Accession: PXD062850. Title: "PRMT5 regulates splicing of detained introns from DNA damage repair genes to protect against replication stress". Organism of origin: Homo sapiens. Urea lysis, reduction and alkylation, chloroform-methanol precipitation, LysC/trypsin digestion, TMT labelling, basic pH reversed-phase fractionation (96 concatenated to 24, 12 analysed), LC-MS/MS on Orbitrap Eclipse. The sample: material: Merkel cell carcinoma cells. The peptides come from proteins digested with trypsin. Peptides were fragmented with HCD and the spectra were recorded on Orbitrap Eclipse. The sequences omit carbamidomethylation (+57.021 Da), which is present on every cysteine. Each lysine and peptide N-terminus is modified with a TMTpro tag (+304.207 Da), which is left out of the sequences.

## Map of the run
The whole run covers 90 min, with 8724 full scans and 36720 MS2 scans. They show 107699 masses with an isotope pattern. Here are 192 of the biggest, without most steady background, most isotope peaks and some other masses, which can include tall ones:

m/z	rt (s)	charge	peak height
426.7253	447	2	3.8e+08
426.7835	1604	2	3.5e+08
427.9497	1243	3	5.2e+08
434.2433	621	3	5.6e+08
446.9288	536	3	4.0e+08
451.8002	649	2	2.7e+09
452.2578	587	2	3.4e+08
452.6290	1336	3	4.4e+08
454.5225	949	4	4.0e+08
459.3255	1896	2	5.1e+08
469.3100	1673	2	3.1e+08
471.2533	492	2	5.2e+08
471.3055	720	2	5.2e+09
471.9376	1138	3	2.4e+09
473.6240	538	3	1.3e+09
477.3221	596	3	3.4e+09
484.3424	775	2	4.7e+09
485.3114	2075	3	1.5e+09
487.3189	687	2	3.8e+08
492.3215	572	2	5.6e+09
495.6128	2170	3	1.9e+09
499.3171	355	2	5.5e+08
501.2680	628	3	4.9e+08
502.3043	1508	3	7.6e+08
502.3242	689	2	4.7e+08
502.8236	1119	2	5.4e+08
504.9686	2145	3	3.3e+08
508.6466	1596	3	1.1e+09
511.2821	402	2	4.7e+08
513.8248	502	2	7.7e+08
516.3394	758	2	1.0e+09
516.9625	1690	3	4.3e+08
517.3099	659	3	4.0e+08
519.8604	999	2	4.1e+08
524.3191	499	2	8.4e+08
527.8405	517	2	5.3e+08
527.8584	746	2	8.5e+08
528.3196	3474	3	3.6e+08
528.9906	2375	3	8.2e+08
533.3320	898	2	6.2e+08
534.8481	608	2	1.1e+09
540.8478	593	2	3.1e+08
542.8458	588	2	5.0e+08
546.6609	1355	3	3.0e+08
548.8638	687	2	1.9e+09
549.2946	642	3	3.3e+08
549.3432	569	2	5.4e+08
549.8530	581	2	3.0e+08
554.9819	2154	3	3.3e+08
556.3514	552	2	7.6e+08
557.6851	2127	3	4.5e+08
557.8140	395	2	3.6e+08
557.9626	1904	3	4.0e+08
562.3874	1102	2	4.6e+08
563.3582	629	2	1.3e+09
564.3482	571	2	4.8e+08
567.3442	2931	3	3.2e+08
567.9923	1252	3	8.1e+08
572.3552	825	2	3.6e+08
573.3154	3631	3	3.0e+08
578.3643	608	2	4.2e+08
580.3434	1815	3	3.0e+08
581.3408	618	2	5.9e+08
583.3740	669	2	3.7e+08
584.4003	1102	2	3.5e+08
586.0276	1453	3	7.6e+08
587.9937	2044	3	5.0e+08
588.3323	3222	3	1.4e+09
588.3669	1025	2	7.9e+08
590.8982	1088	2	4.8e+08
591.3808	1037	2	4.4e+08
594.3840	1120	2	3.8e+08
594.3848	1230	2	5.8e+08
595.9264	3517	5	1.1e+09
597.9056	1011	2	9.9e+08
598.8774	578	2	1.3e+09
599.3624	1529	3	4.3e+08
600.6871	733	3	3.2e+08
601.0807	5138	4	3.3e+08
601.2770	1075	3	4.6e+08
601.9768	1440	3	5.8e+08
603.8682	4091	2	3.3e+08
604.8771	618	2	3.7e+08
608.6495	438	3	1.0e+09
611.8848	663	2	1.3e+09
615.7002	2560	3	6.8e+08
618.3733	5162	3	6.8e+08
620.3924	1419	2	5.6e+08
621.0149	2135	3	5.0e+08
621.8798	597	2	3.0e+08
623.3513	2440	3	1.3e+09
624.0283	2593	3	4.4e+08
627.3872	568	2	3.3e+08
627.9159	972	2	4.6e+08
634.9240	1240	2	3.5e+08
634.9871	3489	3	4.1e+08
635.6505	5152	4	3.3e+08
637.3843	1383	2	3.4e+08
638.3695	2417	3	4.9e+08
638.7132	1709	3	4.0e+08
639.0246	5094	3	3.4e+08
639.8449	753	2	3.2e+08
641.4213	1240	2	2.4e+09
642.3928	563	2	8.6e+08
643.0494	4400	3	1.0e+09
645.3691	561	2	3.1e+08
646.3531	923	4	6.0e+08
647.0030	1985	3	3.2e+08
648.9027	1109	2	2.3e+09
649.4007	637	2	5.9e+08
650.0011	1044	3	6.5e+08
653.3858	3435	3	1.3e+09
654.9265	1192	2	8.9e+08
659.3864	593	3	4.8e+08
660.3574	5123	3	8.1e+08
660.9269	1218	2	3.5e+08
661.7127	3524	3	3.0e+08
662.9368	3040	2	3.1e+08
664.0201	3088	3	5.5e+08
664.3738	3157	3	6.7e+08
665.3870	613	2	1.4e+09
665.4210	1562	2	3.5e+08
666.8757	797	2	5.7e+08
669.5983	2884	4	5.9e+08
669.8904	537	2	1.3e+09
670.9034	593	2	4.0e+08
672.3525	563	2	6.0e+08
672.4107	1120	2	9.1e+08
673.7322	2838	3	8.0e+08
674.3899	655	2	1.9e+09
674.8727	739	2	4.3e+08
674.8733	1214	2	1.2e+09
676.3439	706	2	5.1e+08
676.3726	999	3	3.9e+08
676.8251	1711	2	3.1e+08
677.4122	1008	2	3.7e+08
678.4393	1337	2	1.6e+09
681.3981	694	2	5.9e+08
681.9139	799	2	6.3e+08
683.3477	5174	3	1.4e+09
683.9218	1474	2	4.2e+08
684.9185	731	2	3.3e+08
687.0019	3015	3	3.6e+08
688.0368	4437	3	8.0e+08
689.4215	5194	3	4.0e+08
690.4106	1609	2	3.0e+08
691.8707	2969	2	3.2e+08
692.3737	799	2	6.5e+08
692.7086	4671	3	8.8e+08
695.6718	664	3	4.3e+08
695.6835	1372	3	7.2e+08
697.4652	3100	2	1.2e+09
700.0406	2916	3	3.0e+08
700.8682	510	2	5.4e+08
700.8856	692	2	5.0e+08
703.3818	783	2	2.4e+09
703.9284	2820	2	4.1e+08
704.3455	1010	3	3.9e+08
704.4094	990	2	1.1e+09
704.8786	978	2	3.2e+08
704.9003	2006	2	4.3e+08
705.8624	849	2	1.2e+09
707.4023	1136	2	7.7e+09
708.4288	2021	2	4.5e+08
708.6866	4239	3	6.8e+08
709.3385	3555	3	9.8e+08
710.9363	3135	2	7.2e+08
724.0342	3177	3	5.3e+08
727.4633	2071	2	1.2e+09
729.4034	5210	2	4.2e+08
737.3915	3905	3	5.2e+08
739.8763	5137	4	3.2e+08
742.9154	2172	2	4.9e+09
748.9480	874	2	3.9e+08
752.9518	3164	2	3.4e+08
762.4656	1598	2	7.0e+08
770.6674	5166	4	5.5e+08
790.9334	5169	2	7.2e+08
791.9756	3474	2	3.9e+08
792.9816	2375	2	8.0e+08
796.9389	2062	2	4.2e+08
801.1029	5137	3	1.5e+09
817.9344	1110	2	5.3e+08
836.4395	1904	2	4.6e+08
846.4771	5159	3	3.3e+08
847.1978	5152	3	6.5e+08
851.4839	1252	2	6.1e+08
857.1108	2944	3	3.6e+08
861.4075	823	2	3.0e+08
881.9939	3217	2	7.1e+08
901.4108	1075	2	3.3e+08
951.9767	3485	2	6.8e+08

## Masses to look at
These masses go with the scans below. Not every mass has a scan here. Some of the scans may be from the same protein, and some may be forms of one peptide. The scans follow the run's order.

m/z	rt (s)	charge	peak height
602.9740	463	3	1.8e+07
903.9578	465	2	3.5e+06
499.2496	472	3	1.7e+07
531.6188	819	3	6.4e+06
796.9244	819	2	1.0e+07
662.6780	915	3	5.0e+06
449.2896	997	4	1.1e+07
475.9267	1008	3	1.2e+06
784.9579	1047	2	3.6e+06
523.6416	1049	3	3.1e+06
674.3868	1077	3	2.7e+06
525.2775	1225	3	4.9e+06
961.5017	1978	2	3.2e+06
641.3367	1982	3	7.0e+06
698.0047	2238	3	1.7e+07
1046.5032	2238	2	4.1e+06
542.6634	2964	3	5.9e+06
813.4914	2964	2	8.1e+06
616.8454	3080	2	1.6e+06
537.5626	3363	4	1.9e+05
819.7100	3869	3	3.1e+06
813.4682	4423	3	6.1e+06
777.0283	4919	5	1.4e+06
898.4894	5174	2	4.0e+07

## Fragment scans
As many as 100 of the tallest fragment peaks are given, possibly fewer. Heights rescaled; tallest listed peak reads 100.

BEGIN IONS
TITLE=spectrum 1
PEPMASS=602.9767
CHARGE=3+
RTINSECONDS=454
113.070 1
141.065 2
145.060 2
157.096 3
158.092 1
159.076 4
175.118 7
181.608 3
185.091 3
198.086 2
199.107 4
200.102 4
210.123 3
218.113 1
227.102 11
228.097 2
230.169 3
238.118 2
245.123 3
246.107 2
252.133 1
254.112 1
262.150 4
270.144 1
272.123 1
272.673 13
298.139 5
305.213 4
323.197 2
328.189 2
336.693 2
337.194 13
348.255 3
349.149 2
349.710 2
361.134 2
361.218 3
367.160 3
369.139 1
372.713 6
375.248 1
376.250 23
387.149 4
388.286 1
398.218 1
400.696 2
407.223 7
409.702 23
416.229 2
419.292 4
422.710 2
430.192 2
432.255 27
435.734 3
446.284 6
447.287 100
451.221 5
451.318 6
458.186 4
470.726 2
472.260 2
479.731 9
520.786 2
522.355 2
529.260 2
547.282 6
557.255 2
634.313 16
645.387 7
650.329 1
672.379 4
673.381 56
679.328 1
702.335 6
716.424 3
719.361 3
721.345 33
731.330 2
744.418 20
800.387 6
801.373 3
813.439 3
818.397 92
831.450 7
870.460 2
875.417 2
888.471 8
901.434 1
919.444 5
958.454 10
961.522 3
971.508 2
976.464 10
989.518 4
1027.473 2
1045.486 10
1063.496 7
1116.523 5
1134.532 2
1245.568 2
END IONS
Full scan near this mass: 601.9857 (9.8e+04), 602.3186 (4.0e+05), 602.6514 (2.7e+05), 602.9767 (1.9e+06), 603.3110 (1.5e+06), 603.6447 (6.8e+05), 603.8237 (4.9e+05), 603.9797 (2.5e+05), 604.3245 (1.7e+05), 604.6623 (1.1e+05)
Sequence: AAPEASGTPSSDAVSR, 99%
Annotated peaks:
- b2, 447.287
- y8, 818.397
- b4, 673.381
- y7, 721.345
- y4, 432.255
- y8 2+, 409.702
- b1, 376.250
- b5, 744.418
- y6, 634.313
- internal-PE, 227.102
- y11-H2O, 1045.486
- y10, 976.464
- y10-H2O, 958.454
- y10-H2O 2+, 479.731
- b7, 888.471
- y11, 1063.496
- b6, 831.450
- a4, 645.387
- y1, 175.118
- y5, 547.282
- y8-H2O, 800.387
- y12-H2O, 1116.523
- y9, 919.444
- y9-H2O 2+, 451.221
- internal-APE, 298.139
- y2, 262.150
- internal-AS, 159.076
- internal-PSSDA, 458.186
- internal-TP, 199.107
- a2, 419.292
- internal-PSSD, 387.149
- b8, 989.518
- intact tag, 305.213
- internal-PS-CO, 157.096
- a5, 716.424
- y8-NH3, 801.373
- y2-NH3, 245.123
- a8, 961.522
- y3, 361.218
- internal-PS, 185.091
- a1, 348.255
- b6-H2O, 813.439
- internal-SGT-H2O, 228.097
- internal-PSSDAV, 557.255
- b8-H2O, 971.508
- internal-SGT, 246.107
- y12, 1134.532
- internal-AS-H2O, 141.065
- b7-H2O, 870.460
- y8-H2O 2+, 400.696
- internal-SG, 145.060
- internal-SSDA, 361.134
- y13-H2O, 1245.568
- y1-NH3, 158.092
- internal-PSS, 272.123
- internal-PSS-H2O, 254.112
- y9-H2O, 901.434

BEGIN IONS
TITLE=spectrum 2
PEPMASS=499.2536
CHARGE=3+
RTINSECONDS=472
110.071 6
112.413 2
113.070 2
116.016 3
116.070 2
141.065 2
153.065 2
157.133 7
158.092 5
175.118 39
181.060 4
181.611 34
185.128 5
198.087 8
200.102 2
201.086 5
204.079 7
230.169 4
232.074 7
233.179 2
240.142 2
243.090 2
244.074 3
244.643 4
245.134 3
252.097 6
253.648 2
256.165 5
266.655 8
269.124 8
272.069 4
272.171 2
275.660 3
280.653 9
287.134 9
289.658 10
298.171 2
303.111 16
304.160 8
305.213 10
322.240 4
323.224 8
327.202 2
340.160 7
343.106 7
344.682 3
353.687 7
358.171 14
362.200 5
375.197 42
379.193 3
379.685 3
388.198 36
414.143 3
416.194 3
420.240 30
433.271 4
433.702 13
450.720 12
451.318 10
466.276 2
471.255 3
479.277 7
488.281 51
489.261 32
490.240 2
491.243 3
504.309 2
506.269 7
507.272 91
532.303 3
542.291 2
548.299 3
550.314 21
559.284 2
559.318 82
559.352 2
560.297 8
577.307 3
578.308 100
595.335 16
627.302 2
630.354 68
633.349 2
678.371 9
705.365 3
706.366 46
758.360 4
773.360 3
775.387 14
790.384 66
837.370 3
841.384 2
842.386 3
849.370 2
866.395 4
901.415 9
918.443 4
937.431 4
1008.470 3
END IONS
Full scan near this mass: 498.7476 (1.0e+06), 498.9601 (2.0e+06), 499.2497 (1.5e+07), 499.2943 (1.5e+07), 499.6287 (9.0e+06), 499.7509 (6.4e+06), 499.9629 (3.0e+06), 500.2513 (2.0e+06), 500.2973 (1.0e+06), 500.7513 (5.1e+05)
Sequence: DSAQCAAIAER, 99%
Annotated peaks:
- b3, 578.308
- b2, 507.272
- y5, 559.318
- y6, 630.354
- y7, 790.384
- y4, 488.281
- b4, 706.366
- y3, 375.197
- y1, 175.118
- b2-H2O, 489.261
- b1, 420.240
- a3, 550.314
- internal-CAA, 303.111
- y3-NH3, 358.171
- y8-H2O 2+, 450.720
- intact tag, 305.213
- a4, 678.371
- y2-NH3, 287.134
- y8-NH3, 901.415
- b3-H2O, 560.297
- y2, 304.160
- internal-CA-CO, 204.079
- a2, 479.277
- internal-CA, 232.074
- internal-AI-CO, 157.133
- y1-NH3, 158.092
- internal-AE, 201.086
- internal-AAI, 256.165
- internal-AI, 185.128
- y8, 918.443
- b5, 866.395
- y4 2+, 244.643
- b6, 937.431
- y7-NH3, 773.360
- y4-NH3, 471.255
- b7, 1008.470
- internal-CAAI, 416.194
- b5-NH3, 849.370
- internal-AQ, 200.102
- y5-NH3, 542.291
- internal-AAIA, 327.202

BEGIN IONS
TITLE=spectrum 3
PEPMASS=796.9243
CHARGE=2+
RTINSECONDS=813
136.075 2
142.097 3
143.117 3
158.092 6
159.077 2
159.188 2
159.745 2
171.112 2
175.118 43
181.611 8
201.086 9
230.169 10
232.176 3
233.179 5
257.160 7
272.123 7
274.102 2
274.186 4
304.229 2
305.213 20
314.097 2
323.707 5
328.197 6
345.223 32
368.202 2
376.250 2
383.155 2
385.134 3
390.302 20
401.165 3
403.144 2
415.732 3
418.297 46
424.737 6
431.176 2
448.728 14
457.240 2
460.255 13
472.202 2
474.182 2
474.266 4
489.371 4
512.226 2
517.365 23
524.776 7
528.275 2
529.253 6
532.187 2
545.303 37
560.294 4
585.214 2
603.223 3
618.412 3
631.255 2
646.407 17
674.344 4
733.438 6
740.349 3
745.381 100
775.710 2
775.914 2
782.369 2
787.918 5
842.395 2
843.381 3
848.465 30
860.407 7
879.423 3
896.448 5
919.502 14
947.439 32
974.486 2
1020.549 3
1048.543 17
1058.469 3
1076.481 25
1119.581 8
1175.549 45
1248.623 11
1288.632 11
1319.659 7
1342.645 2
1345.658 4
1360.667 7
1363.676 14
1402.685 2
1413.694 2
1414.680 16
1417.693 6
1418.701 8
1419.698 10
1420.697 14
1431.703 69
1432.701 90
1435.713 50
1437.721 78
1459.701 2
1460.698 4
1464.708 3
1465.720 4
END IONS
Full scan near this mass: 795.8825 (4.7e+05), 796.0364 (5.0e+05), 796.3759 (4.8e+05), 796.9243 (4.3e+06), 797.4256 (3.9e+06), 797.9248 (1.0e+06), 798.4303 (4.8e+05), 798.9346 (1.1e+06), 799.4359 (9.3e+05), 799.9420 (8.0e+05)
Sequence: LVESDAEAEAVR, 99%
Annotated peaks:
- y7, 745.381
- b1, 418.297
- y11, 1175.549
- y1, 175.118
- y5, 545.303
- y3, 345.223
- y9, 947.439
- b5, 848.465
- y10, 1076.481
- b2, 517.365
- intact tag, 305.213
- a1, 390.302
- b3, 646.407
- b7, 1048.543
- b6, 919.502
- b9, 1248.623
- internal-AE, 201.086
- b8, 1119.581
- internal-AEA, 272.123
- y8, 860.407
- y2-NH3, 257.160
- b10, 1319.659
- y1-NH3, 158.092
- y3-NH3, 328.197
- b4, 733.438
- p-H2O 2+, 787.918
- y6, 674.344
- y2, 274.186
- a2, 489.371
- y4, 474.266
- y8-NH3, 843.381
- a7, 1020.549
- y10-H2O, 1058.469
- internal-AEAE, 401.165
- internal-AV-CO, 143.117
- a3, 618.412
- internal-ESDA, 403.144
- internal-VESD, 431.176
- internal-AV, 171.112
- y8-H2O, 842.395
- y4-NH3, 457.240
- internal-SDA, 274.102
- y5-NH3, 528.275

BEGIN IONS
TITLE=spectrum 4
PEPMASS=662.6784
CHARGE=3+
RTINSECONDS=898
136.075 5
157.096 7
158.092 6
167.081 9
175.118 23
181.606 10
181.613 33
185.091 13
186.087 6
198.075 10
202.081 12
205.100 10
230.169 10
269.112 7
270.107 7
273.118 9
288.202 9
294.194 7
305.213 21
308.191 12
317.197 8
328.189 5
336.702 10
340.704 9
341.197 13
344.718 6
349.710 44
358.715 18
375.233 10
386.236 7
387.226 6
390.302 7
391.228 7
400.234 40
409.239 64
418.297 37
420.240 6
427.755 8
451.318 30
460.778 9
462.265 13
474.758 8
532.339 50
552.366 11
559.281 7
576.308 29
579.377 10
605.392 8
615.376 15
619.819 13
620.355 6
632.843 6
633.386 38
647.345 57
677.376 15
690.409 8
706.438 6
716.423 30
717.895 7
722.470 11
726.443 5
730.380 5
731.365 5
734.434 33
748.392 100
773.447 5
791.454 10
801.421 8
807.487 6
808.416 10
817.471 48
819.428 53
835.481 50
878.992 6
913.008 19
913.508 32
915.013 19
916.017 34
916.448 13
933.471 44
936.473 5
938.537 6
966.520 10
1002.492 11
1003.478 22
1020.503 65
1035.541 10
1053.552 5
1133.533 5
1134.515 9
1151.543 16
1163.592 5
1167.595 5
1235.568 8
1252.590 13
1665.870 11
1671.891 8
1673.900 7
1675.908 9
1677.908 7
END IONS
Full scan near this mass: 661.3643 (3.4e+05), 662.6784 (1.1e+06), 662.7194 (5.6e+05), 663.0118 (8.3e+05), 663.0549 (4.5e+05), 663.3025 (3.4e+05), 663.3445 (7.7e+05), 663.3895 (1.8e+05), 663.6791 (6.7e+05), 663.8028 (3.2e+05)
Sequence: LNTTTMSNATANSSIR, 90%
Annotated peaks:
- y7, 748.392
- y10, 1020.503
- y6, 647.345
- y8, 819.428
- b5, 835.481
- b2, 532.339
- b5-H2O, 817.471
- y9, 933.471
- b3, 633.386
- b1, 418.297
- b4, 734.434
- b4-H2O, 716.423
- y5, 576.308
- y1, 175.118
- y10-NH3, 1003.478
- intact tag, 305.213
- y11, 1151.543
- b3-H2O, 615.376
- y4, 462.265
- y12, 1252.590
- y9-NH3, 916.448
- internal-SN, 202.081
- y10-H2O, 1002.492
- b7-H2O, 1035.541
- y3, 375.233
- b6, 966.520
- y2, 288.202
- y11-NH3, 1134.515
- internal-SNA, 273.118
- y8-H2O, 801.421
- a3, 605.392
- y12-NH3, 1235.568
- a1, 390.302
- y5-NH3, 559.281
- internal-NA, 186.087
- a5, 807.487
- a4, 706.438
- y1-NH3, 158.092
- y7-NH3, 731.365
- b7, 1053.552
- b8, 1167.595
- y11-H2O, 1133.533
- y7-H2O, 730.380

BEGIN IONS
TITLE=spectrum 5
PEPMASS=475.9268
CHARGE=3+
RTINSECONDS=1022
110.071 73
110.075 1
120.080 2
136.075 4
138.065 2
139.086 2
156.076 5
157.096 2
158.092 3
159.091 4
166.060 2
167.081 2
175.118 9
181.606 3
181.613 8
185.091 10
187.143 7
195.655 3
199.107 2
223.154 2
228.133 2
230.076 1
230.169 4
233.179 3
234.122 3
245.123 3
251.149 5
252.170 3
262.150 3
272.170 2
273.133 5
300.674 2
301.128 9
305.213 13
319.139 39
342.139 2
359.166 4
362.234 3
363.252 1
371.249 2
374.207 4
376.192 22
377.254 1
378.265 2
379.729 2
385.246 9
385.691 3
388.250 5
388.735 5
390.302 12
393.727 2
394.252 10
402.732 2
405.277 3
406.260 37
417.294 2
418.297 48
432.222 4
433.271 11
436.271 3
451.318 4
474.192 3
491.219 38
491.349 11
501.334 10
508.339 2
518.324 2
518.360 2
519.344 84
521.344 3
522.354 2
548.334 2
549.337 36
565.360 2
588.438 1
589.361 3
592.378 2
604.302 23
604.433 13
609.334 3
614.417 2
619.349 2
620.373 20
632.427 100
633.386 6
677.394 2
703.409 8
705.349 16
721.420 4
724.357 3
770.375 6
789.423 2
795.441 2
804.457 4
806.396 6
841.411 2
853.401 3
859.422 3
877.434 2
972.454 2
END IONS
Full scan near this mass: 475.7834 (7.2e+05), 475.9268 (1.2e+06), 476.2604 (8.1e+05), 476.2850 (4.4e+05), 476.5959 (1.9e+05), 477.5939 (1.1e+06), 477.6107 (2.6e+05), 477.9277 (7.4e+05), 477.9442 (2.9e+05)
Sequence: IMATTIDNSR, 99%
Annotated peaks:
- b1, 418.297
- y4, 491.219
- b2, 549.337
- y5, 604.302
- y3, 376.192
- b3, 620.373
- y6, 705.349
- intact tag, 305.213
- a1, 390.302
- y1, 175.118
- b4-H2O, 703.409
- y7, 806.396
- b5-H2O, 804.457
- y3-NH3, 359.166
- b4, 721.420
- a2, 521.344
- y8-H2O, 859.422
- y2-NH3, 245.123
- y2, 262.150
- y4-NH3, 474.192
- y1-NH3, 158.092
- a3, 592.378
- y8, 877.434

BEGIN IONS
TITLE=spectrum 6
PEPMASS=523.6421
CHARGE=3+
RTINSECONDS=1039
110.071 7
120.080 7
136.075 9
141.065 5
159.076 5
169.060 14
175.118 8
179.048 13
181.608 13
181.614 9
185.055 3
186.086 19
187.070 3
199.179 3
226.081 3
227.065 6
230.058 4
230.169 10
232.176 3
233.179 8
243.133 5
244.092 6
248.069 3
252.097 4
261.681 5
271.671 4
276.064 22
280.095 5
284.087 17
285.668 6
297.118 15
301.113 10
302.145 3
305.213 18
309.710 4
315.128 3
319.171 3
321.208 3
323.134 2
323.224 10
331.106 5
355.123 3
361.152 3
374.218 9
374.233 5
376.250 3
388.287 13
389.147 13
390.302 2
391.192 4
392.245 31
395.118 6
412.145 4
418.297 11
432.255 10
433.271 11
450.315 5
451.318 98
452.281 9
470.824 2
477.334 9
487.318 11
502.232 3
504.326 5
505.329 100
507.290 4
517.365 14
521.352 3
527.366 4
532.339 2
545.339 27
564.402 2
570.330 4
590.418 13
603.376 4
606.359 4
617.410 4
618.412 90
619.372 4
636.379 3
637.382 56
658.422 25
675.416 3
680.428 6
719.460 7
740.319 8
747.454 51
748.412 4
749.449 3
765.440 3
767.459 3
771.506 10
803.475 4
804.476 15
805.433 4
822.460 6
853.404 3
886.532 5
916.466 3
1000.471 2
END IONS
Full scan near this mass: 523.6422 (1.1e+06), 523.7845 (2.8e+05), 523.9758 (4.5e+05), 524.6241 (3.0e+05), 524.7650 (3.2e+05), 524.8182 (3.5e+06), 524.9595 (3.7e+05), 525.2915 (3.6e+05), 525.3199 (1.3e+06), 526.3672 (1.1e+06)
Sequence: SLLEGQDAK, 99%
Annotated peaks:
- b2, 505.329
- y1, 451.318
- b3, 618.412
- y3, 637.382
- b4, 747.454
- b1, 392.245
- internal-GQ, 186.086
- intact tag, 305.213
- b5, 804.476
- internal-EGQ-H2O, 297.118
- internal-EG-H2O, 169.060
- a3, 590.418
- b2-H2O, 487.318
- internal-GQD, 301.113
- y4-H2O 2+, 374.218
- a2, 477.334
- a4, 719.460
- internal-QD, 244.092
- y5, 822.460
- internal-LE, 243.133
- internal-EG-CO, 159.076
- y2 2+, 261.681
- y3-H2O, 619.372
- y5-NH3, 805.433
- y4-NH3, 748.412
- internal-EGQ, 315.128
- internal-EG, 187.070
- y4, 765.440

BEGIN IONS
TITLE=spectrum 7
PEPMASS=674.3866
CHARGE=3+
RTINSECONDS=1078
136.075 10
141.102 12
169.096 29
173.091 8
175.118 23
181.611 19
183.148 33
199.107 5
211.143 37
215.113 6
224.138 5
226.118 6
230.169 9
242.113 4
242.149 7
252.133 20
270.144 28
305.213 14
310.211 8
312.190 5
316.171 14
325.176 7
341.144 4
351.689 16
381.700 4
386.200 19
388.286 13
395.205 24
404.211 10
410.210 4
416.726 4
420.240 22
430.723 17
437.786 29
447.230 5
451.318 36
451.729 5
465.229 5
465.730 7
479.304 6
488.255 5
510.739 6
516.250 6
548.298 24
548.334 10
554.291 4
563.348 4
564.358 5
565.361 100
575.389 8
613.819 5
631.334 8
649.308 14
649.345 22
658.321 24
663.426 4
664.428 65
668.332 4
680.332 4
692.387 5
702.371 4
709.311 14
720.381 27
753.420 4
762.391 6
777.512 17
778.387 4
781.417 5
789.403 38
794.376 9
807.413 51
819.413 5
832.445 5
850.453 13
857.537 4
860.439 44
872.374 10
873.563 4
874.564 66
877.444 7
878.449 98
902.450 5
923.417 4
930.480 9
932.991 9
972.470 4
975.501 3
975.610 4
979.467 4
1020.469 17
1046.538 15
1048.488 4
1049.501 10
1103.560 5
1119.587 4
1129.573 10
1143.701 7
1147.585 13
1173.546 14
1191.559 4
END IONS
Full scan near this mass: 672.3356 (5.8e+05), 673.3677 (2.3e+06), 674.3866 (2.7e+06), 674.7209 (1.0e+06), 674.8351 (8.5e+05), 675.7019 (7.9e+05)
Sequence: DQTASAPATPLVNK, 99%
Annotated peaks:
- y2, 565.361
- b6, 878.449
- y5, 874.564
- y3, 664.428
- b5, 807.413
- b6-H2O, 860.439
- b5-H2O, 789.403
- internal-PL, 211.143
- y1, 451.318
- internal-PL-CO, 183.148
- internal-AP, 169.096
- y5 2+, 437.786
- internal-PAT, 270.144
- b4, 720.381
- b2, 548.298
- b1, 420.240
- b3, 649.345
- internal-PAT-H2O, 252.133
- y4, 777.512
- b8, 1046.538
- intact tag, 305.213
- b9, 1147.585
- a6, 850.453
- internal-AP-CO, 141.102
- b9-H2O, 1129.573
- y2-NH3, 548.334
- internal-TA, 173.091
- internal-PLV, 310.211
- b3-H2O, 631.334
- y8, 1143.701
- y6-H2O 2+, 479.304
- a4, 692.387
- internal-TPL, 312.190
- internal-TP, 199.107
- y8-H2O 2+, 563.348
- y5-NH3, 857.537
- b4-H2O, 702.371
- a9, 1119.587
- y6, 975.610
- b7, 975.501

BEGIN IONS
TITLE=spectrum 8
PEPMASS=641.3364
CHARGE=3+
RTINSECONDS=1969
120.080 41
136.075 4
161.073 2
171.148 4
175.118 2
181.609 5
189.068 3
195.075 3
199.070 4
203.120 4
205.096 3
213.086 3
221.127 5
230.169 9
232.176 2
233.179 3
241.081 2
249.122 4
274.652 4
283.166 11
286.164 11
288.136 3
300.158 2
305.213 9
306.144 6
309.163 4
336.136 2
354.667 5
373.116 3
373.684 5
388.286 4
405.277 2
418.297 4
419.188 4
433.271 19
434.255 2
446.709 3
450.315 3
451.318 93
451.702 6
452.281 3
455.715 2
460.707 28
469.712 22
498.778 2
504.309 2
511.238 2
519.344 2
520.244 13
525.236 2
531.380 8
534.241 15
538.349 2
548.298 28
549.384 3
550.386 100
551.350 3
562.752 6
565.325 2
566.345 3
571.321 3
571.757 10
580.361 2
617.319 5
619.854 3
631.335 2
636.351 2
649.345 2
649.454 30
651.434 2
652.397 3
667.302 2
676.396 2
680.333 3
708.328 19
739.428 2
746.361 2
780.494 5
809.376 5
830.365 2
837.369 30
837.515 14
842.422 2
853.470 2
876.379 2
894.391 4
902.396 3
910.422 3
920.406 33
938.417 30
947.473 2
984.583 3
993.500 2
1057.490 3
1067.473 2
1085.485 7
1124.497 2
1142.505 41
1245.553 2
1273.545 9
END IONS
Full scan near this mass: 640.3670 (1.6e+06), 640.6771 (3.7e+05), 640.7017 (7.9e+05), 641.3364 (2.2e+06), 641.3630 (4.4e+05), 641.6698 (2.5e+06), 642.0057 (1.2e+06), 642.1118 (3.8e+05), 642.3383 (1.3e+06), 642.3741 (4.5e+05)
Sequence: QDCETFGMVVK, 99%
Annotated peaks:
- y2, 550.386
- y1, 451.318
- F immonium, 120.080
- b7, 1142.505
- b5-H2O, 920.406
- b4, 837.369
- b5, 938.417
- y3, 649.454
- b2, 548.298
- b1, 433.271
- b3, 708.328
- y5, 837.515
- intact tag, 305.213
- b8, 1273.545
- b6, 1085.485
- internal-TFG, 306.144
- internal-TF-CO, 221.127
- y4, 780.494
- a4, 809.376
- internal-TF, 249.122
- a5, 910.422
- internal-GM, 189.068
- internal-GMV, 288.136
- internal-FG, 205.096
- a3, 680.333
- y6, 984.583
- a6, 1057.490
- a8, 1245.553
- internal-FGM, 336.136
- b6-H2O, 1067.473
- b7-H2O, 1124.497
- a1, 405.277
- internal-GM-CO, 161.073

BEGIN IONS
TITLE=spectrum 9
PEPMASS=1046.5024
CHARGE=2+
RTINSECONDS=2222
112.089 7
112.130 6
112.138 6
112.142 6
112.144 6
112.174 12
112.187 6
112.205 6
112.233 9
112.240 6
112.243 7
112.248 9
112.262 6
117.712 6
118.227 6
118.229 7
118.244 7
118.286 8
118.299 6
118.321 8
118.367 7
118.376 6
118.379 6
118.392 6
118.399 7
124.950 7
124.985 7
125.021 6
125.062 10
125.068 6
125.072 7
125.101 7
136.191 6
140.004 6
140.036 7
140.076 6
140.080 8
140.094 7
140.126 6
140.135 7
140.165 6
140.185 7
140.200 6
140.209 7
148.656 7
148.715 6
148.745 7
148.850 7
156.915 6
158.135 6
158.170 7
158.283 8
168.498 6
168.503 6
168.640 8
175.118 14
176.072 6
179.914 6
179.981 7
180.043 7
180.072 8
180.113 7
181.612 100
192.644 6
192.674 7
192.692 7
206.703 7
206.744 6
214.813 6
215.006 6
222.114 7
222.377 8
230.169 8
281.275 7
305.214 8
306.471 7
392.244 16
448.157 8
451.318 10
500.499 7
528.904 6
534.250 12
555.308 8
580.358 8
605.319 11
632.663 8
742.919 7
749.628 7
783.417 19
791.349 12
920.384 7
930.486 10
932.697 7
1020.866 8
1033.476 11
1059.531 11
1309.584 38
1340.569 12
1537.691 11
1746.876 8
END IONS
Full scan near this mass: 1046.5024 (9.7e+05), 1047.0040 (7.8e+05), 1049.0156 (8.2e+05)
Sequence: SYIDFEIEQEETER, 99%
Annotated peaks:
- y10, 1309.584
- b4, 783.417
- b1, 392.244
- y1, 175.118
- y6, 791.349
- y4, 534.250
- y12, 1537.691
- b6, 1059.531
- y8, 1033.476
- b5, 930.486
- b2, 555.308
- intact tag, 305.214
- y7, 920.384

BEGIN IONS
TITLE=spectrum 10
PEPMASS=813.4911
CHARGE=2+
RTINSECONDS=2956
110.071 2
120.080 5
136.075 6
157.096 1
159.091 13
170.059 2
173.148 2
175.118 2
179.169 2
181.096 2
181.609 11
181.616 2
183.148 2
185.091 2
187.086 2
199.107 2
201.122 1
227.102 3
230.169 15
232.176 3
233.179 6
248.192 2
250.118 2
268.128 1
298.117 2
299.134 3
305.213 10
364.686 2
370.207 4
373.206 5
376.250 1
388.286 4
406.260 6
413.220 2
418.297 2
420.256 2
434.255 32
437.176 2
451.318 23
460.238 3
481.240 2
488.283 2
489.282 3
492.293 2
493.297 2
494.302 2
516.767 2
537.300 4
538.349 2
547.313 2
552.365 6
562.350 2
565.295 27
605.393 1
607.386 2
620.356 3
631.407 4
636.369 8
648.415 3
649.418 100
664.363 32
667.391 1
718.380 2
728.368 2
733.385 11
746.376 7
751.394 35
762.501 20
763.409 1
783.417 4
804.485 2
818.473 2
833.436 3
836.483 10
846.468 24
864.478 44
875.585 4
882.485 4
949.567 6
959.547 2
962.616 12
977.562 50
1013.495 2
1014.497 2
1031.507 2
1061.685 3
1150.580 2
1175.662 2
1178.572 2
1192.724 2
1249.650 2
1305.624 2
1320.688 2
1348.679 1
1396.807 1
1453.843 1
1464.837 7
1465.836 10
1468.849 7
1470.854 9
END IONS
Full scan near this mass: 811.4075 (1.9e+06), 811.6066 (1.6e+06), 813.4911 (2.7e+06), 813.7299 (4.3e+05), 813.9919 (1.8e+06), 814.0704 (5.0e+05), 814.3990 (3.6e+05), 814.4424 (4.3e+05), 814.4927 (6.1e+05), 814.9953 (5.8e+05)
Sequence: EMVSLLPTK, 99%
Annotated peaks:
- y3, 649.418
- b6, 977.562
- b5, 864.478
- b4, 751.394
- b3, 664.363
- b1, 434.255
- b2, 565.295
- b5-H2O, 846.468
- y1, 451.318
- y4, 762.501
- y6, 962.616
- b4-H2O, 733.385
- a5, 836.483
- intact tag, 305.213
- a3, 636.369
- a6, 949.567
- a1, 406.260
- y2, 552.365
- y5, 875.585
- y3-H2O, 631.407
- a2, 537.300
- y7, 1061.685
- y8, 1192.724
- internal-PT, 199.107
- b8, 1175.662
- internal-PT-H2O, 181.096
- p-H2O 2+, 804.485
- b6-H2O, 959.547
- internal-SL, 201.122

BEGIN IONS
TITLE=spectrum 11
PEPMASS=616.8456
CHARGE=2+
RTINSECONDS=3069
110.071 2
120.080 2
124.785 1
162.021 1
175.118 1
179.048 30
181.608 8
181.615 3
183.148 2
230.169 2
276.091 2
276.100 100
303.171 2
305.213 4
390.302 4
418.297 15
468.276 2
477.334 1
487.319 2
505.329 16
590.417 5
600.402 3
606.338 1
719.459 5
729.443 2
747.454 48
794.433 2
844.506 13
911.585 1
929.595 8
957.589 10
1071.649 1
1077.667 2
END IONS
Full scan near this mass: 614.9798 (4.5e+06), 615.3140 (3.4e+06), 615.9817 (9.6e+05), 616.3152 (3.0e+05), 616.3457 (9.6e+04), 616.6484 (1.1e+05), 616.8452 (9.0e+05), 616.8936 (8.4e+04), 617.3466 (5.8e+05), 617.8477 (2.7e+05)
Sequence: LSLEPLPC, 99%
Annotated peaks:
- y2, 276.100
- b4, 747.454
- y1, 179.048
- b2, 505.329
- b1, 418.297
- b5, 844.506
- b6, 957.589
- a6, 929.595
- a3, 590.417
- a4, 719.459
- a1, 390.302
- intact tag, 305.213
- b3-H2O, 600.402
- b2-H2O, 487.319
- b4-H2O, 729.443
- a2, 477.334

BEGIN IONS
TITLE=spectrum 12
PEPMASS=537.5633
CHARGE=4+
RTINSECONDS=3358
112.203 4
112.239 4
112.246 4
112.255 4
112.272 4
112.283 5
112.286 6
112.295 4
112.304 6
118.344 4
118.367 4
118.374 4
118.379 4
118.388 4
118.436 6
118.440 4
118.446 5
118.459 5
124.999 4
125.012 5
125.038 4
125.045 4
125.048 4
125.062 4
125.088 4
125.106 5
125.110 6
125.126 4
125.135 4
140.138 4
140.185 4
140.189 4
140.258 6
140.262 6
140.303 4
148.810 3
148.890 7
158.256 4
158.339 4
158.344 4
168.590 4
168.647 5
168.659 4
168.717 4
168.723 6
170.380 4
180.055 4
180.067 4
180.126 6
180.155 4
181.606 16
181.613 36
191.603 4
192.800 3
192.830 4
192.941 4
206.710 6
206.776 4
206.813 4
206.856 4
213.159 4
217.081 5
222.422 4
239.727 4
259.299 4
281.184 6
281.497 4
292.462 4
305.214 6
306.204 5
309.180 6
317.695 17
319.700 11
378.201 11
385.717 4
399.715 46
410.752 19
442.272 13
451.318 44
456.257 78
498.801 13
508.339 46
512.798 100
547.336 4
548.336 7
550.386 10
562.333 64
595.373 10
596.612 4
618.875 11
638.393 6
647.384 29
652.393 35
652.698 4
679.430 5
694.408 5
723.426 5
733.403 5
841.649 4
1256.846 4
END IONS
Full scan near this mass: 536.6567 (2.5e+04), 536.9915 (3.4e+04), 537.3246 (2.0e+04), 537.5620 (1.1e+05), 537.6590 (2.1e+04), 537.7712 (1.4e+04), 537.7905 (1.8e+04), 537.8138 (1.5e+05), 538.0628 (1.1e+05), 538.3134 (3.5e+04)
Sequence: HPVCLLVLGMAGSGK, 99%
Annotated peaks:
- b6 2+, 512.798
- b5 2+, 456.257
- b7 2+, 562.333
- b4 2+, 399.715
- y2, 508.339
- y1, 451.318
- y4, 652.393
- b9 2+, 647.384
- y4-H2O 2+, 317.695
- b1, 442.272
- b3 2+, 319.700
- b8 2+, 618.875
- y3, 595.373
- intact tag, 305.214
- b3, 638.393
- y5, 723.426
- internal-LV, 213.159

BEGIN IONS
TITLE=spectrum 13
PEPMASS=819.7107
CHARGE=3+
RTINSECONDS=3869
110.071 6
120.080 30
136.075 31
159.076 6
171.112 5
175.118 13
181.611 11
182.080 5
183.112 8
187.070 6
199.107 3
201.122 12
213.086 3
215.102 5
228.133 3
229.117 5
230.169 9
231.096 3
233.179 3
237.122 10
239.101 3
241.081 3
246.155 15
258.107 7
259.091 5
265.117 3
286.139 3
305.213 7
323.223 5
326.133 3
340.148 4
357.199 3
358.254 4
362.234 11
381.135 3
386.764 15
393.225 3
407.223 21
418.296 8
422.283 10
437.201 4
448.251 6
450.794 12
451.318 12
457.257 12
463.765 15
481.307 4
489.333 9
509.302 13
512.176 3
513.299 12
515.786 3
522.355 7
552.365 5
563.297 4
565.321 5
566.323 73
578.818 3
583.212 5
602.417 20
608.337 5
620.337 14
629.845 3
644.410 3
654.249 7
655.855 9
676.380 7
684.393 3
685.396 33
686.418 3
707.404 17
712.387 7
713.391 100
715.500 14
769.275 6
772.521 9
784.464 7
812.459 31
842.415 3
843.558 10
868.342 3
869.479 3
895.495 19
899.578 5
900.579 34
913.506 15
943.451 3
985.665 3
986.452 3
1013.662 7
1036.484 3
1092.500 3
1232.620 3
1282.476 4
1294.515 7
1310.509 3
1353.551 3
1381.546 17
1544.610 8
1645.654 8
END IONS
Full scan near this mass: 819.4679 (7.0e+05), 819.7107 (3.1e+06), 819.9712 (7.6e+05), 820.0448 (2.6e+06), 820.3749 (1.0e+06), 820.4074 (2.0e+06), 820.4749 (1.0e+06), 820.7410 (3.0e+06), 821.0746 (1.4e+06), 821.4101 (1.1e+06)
Sequence: no confident match

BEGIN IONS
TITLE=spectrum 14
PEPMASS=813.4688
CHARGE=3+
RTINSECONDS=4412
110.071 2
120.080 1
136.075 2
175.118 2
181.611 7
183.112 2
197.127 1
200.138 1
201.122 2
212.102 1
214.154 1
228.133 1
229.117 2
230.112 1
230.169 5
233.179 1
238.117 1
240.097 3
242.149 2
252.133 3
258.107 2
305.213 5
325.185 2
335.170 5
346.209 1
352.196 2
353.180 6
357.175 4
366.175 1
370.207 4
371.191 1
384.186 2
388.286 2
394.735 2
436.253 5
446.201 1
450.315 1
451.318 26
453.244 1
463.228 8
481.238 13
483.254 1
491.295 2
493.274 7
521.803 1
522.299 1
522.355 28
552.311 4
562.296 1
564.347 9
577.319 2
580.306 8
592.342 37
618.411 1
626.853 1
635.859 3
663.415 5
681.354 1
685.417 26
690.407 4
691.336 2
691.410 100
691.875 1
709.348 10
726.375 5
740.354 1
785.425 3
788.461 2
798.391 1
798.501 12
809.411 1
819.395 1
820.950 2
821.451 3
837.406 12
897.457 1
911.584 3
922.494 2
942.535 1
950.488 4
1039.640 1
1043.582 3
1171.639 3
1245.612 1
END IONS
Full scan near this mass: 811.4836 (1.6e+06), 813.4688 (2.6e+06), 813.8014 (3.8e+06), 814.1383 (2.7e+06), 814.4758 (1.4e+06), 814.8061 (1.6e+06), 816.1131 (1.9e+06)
Sequence: MGVVPPGTQVEQLLYAK, 99%
Annotated peaks:
- b4, 691.410
- b3, 592.342
- y2, 522.355
- y3, 685.417
- y1, 451.318
- internal-PPGTQ, 481.238
- y4, 798.501
- a3, 564.347
- internal-PPGTQV, 580.306
- b2, 493.274
- internal-PPGT, 353.180
- b1, 436.253
- a4, 663.415
- intact tag, 305.213
- internal-QVE, 357.175
- b8, 1043.582
- internal-EQ-H2O, 240.097
- internal-PPG, 252.133
- y5, 911.584
- b9, 1171.639
- internal-EQ, 258.107
- internal-VE, 229.117
- internal-PGTQ, 384.186
- Y immonium, 136.075
- b5, 788.461
- internal-VE-CO, 201.122
- internal-QL, 242.149
- internal-QV-CO, 200.138
- internal-TQ, 230.112
- internal-VP, 197.127
- internal-EQL, 371.191
- internal-QL-CO, 214.154
- b7, 942.535
- internal-QV, 228.133
- internal-TQ-H2O, 212.102
- y6, 1039.640
- internal-PGTQV, 483.254

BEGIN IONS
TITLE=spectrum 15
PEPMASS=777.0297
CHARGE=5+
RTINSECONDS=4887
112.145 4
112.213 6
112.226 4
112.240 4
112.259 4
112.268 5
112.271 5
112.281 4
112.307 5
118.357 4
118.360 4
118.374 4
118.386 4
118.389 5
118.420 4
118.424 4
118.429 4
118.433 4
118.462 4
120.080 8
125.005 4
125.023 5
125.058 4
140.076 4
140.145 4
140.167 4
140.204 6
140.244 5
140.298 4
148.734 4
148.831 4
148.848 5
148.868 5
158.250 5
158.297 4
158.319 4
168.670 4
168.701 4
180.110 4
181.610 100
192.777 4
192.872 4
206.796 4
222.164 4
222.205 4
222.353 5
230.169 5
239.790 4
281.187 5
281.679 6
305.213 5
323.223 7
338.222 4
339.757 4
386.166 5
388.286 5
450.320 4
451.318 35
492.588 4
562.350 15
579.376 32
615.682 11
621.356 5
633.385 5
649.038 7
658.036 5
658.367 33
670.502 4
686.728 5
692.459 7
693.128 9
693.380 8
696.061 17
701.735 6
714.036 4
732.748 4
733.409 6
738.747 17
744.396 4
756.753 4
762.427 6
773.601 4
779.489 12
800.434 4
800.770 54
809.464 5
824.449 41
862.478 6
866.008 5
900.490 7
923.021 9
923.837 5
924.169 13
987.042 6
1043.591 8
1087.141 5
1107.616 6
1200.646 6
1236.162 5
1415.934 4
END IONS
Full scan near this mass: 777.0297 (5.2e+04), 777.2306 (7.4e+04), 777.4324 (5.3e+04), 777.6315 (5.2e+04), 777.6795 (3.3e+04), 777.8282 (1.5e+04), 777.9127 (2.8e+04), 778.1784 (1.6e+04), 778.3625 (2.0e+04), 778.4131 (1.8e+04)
Sequence: unknown

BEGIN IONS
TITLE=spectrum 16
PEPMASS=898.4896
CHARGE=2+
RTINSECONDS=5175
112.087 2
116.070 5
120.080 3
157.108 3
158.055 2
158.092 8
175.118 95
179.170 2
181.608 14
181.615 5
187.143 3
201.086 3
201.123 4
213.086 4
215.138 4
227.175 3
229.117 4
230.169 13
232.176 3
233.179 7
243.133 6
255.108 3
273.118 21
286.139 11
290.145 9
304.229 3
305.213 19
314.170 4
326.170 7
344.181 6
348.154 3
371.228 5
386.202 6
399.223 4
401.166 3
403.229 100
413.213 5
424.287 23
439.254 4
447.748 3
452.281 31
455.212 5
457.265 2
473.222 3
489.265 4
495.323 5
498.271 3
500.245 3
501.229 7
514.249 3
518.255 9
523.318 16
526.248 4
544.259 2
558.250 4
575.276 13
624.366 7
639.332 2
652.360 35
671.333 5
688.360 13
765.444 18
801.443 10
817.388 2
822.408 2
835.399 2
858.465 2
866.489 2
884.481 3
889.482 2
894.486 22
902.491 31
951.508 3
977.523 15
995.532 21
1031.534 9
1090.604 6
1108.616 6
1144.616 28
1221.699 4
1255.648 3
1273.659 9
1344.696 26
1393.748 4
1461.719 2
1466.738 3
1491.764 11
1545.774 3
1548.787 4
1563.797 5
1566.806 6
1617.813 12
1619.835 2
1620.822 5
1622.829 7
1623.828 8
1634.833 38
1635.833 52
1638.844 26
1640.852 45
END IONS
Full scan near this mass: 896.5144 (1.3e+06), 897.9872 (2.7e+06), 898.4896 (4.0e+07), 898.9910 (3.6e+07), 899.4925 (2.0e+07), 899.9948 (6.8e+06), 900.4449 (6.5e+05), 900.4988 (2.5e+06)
Sequence: FAELETILGDIDR, 99%
Annotated peaks:
- y3, 403.229
- y1, 175.118
- b3, 652.360
- y8, 902.491
- b1, 452.281
- y10, 1144.616
- y12, 1344.696
- a1, 424.287
- b5, 894.486
- y2-NH3, 273.118
- b6, 995.532
- intact tag, 305.213
- b4, 765.444
- b2, 523.318
- b6-H2O, 977.523
- y5, 575.276
- y6, 688.360
- internal-LGD, 286.139
- y7, 801.443
- y11, 1273.659
- y9, 1031.534
- y2, 290.145
- y4, 518.255
- y1-NH3, 158.092
- y4-NH3, 501.229
- a3, 624.366
- internal-LET-H2O, 326.170
- internal-EL, 243.133
- internal-LET, 344.181
- y3-NH3, 386.202
- b7-H2O, 1090.604
- b7, 1108.616
- a2, 495.323
- y6-NH3, 671.333
- internal-DI-CO, 201.123
- internal-ILGD, 399.223
- internal-DI, 229.117
- b10, 1393.748
- y5-NH3, 558.250
- internal-TI, 215.138
- internal-AEL, 314.170
- b8, 1221.699
- internal-TI-CO, 187.143
- internal-GDID, 401.166
- y4-H2O, 500.245
- y1-H2O, 157.108
- internal-AE, 201.086
- internal-IL, 227.175
- y11-H2O, 1255.648
- y8-H2O, 884.481
- internal-ELET, 473.222
- F immonium, 120.080
- R-NH3 immonium, 112.087
- p-H2O 2+, 889.482
- internal-LETI, 457.265
- a5, 866.489

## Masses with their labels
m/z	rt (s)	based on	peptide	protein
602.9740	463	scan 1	AAPEASGTPSSDAVSR	CORO1A
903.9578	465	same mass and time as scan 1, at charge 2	AAPEASGTPSSDAVSR	CORO1A
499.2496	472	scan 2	DSAQCAAIAER	NUDCD1
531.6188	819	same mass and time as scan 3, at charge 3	LVESDAEAEAVR	CRNKL1
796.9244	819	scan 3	LVESDAEAEAVR	CRNKL1
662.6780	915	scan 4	LNTTTMSNATANSSIR	-
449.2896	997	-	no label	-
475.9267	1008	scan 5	IMATTIDNSR	KRT15 (or a close relative), a contaminant
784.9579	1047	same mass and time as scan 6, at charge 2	SLLEGQDAK	KRT15 (or a close relative), a contaminant
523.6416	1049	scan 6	SLLEGQDAK	KRT15 (or a close relative), a contaminant
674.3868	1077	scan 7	DQTASAPATPLVNK	COBLL1
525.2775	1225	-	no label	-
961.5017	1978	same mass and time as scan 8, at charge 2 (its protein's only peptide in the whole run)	QDCETFGMVVK	PPHLN1 (rests on one peptide)
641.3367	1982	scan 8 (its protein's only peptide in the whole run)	QDCETFGMVVK	PPHLN1 (rests on one peptide)
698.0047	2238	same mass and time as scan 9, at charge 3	SYIDFEIEQEETER	CRNKL1
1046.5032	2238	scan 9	SYIDFEIEQEETER	CRNKL1
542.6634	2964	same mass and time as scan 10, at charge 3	EMVSLLPTK	KIFBP
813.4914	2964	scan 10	EMVSLLPTK	KIFBP
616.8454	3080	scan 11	LSLEPLPC	NUDCD1
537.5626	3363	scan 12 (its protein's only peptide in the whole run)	HPVCLLVLGMAGSGK	GPN1 (rests on one peptide)
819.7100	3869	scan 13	no label	-
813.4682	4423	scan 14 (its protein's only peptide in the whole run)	MGVVPPGTQVEQLLYAK	SFXN2 (rests on one peptide)
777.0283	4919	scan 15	no label	-
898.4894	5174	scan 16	FAELETILGDIDR	CRNKL1

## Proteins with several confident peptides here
- Scans 2 and 11: 2 peptides of NudC domain-containing protein 1 (NUDCD1, Q96RS6). These scans cover residues 25-32 and 372-382 of its 583 residues.
- Scans 3, 9 and 16: 3 peptides of Crooked neck-like protein 1 (CRNKL1, Q9BZJ0). These scans cover residues 500-511, 646-658 and 681-694 of its 848 residues.
- Scans 5 and 6: 2 peptides of Keratin, type I cytoskeletal 15 (KRT15, P19012), a common contaminant. These scans cover residues 167-176 and 408-416 of its 456 residues. 1 of the peptides could also come from a close relative.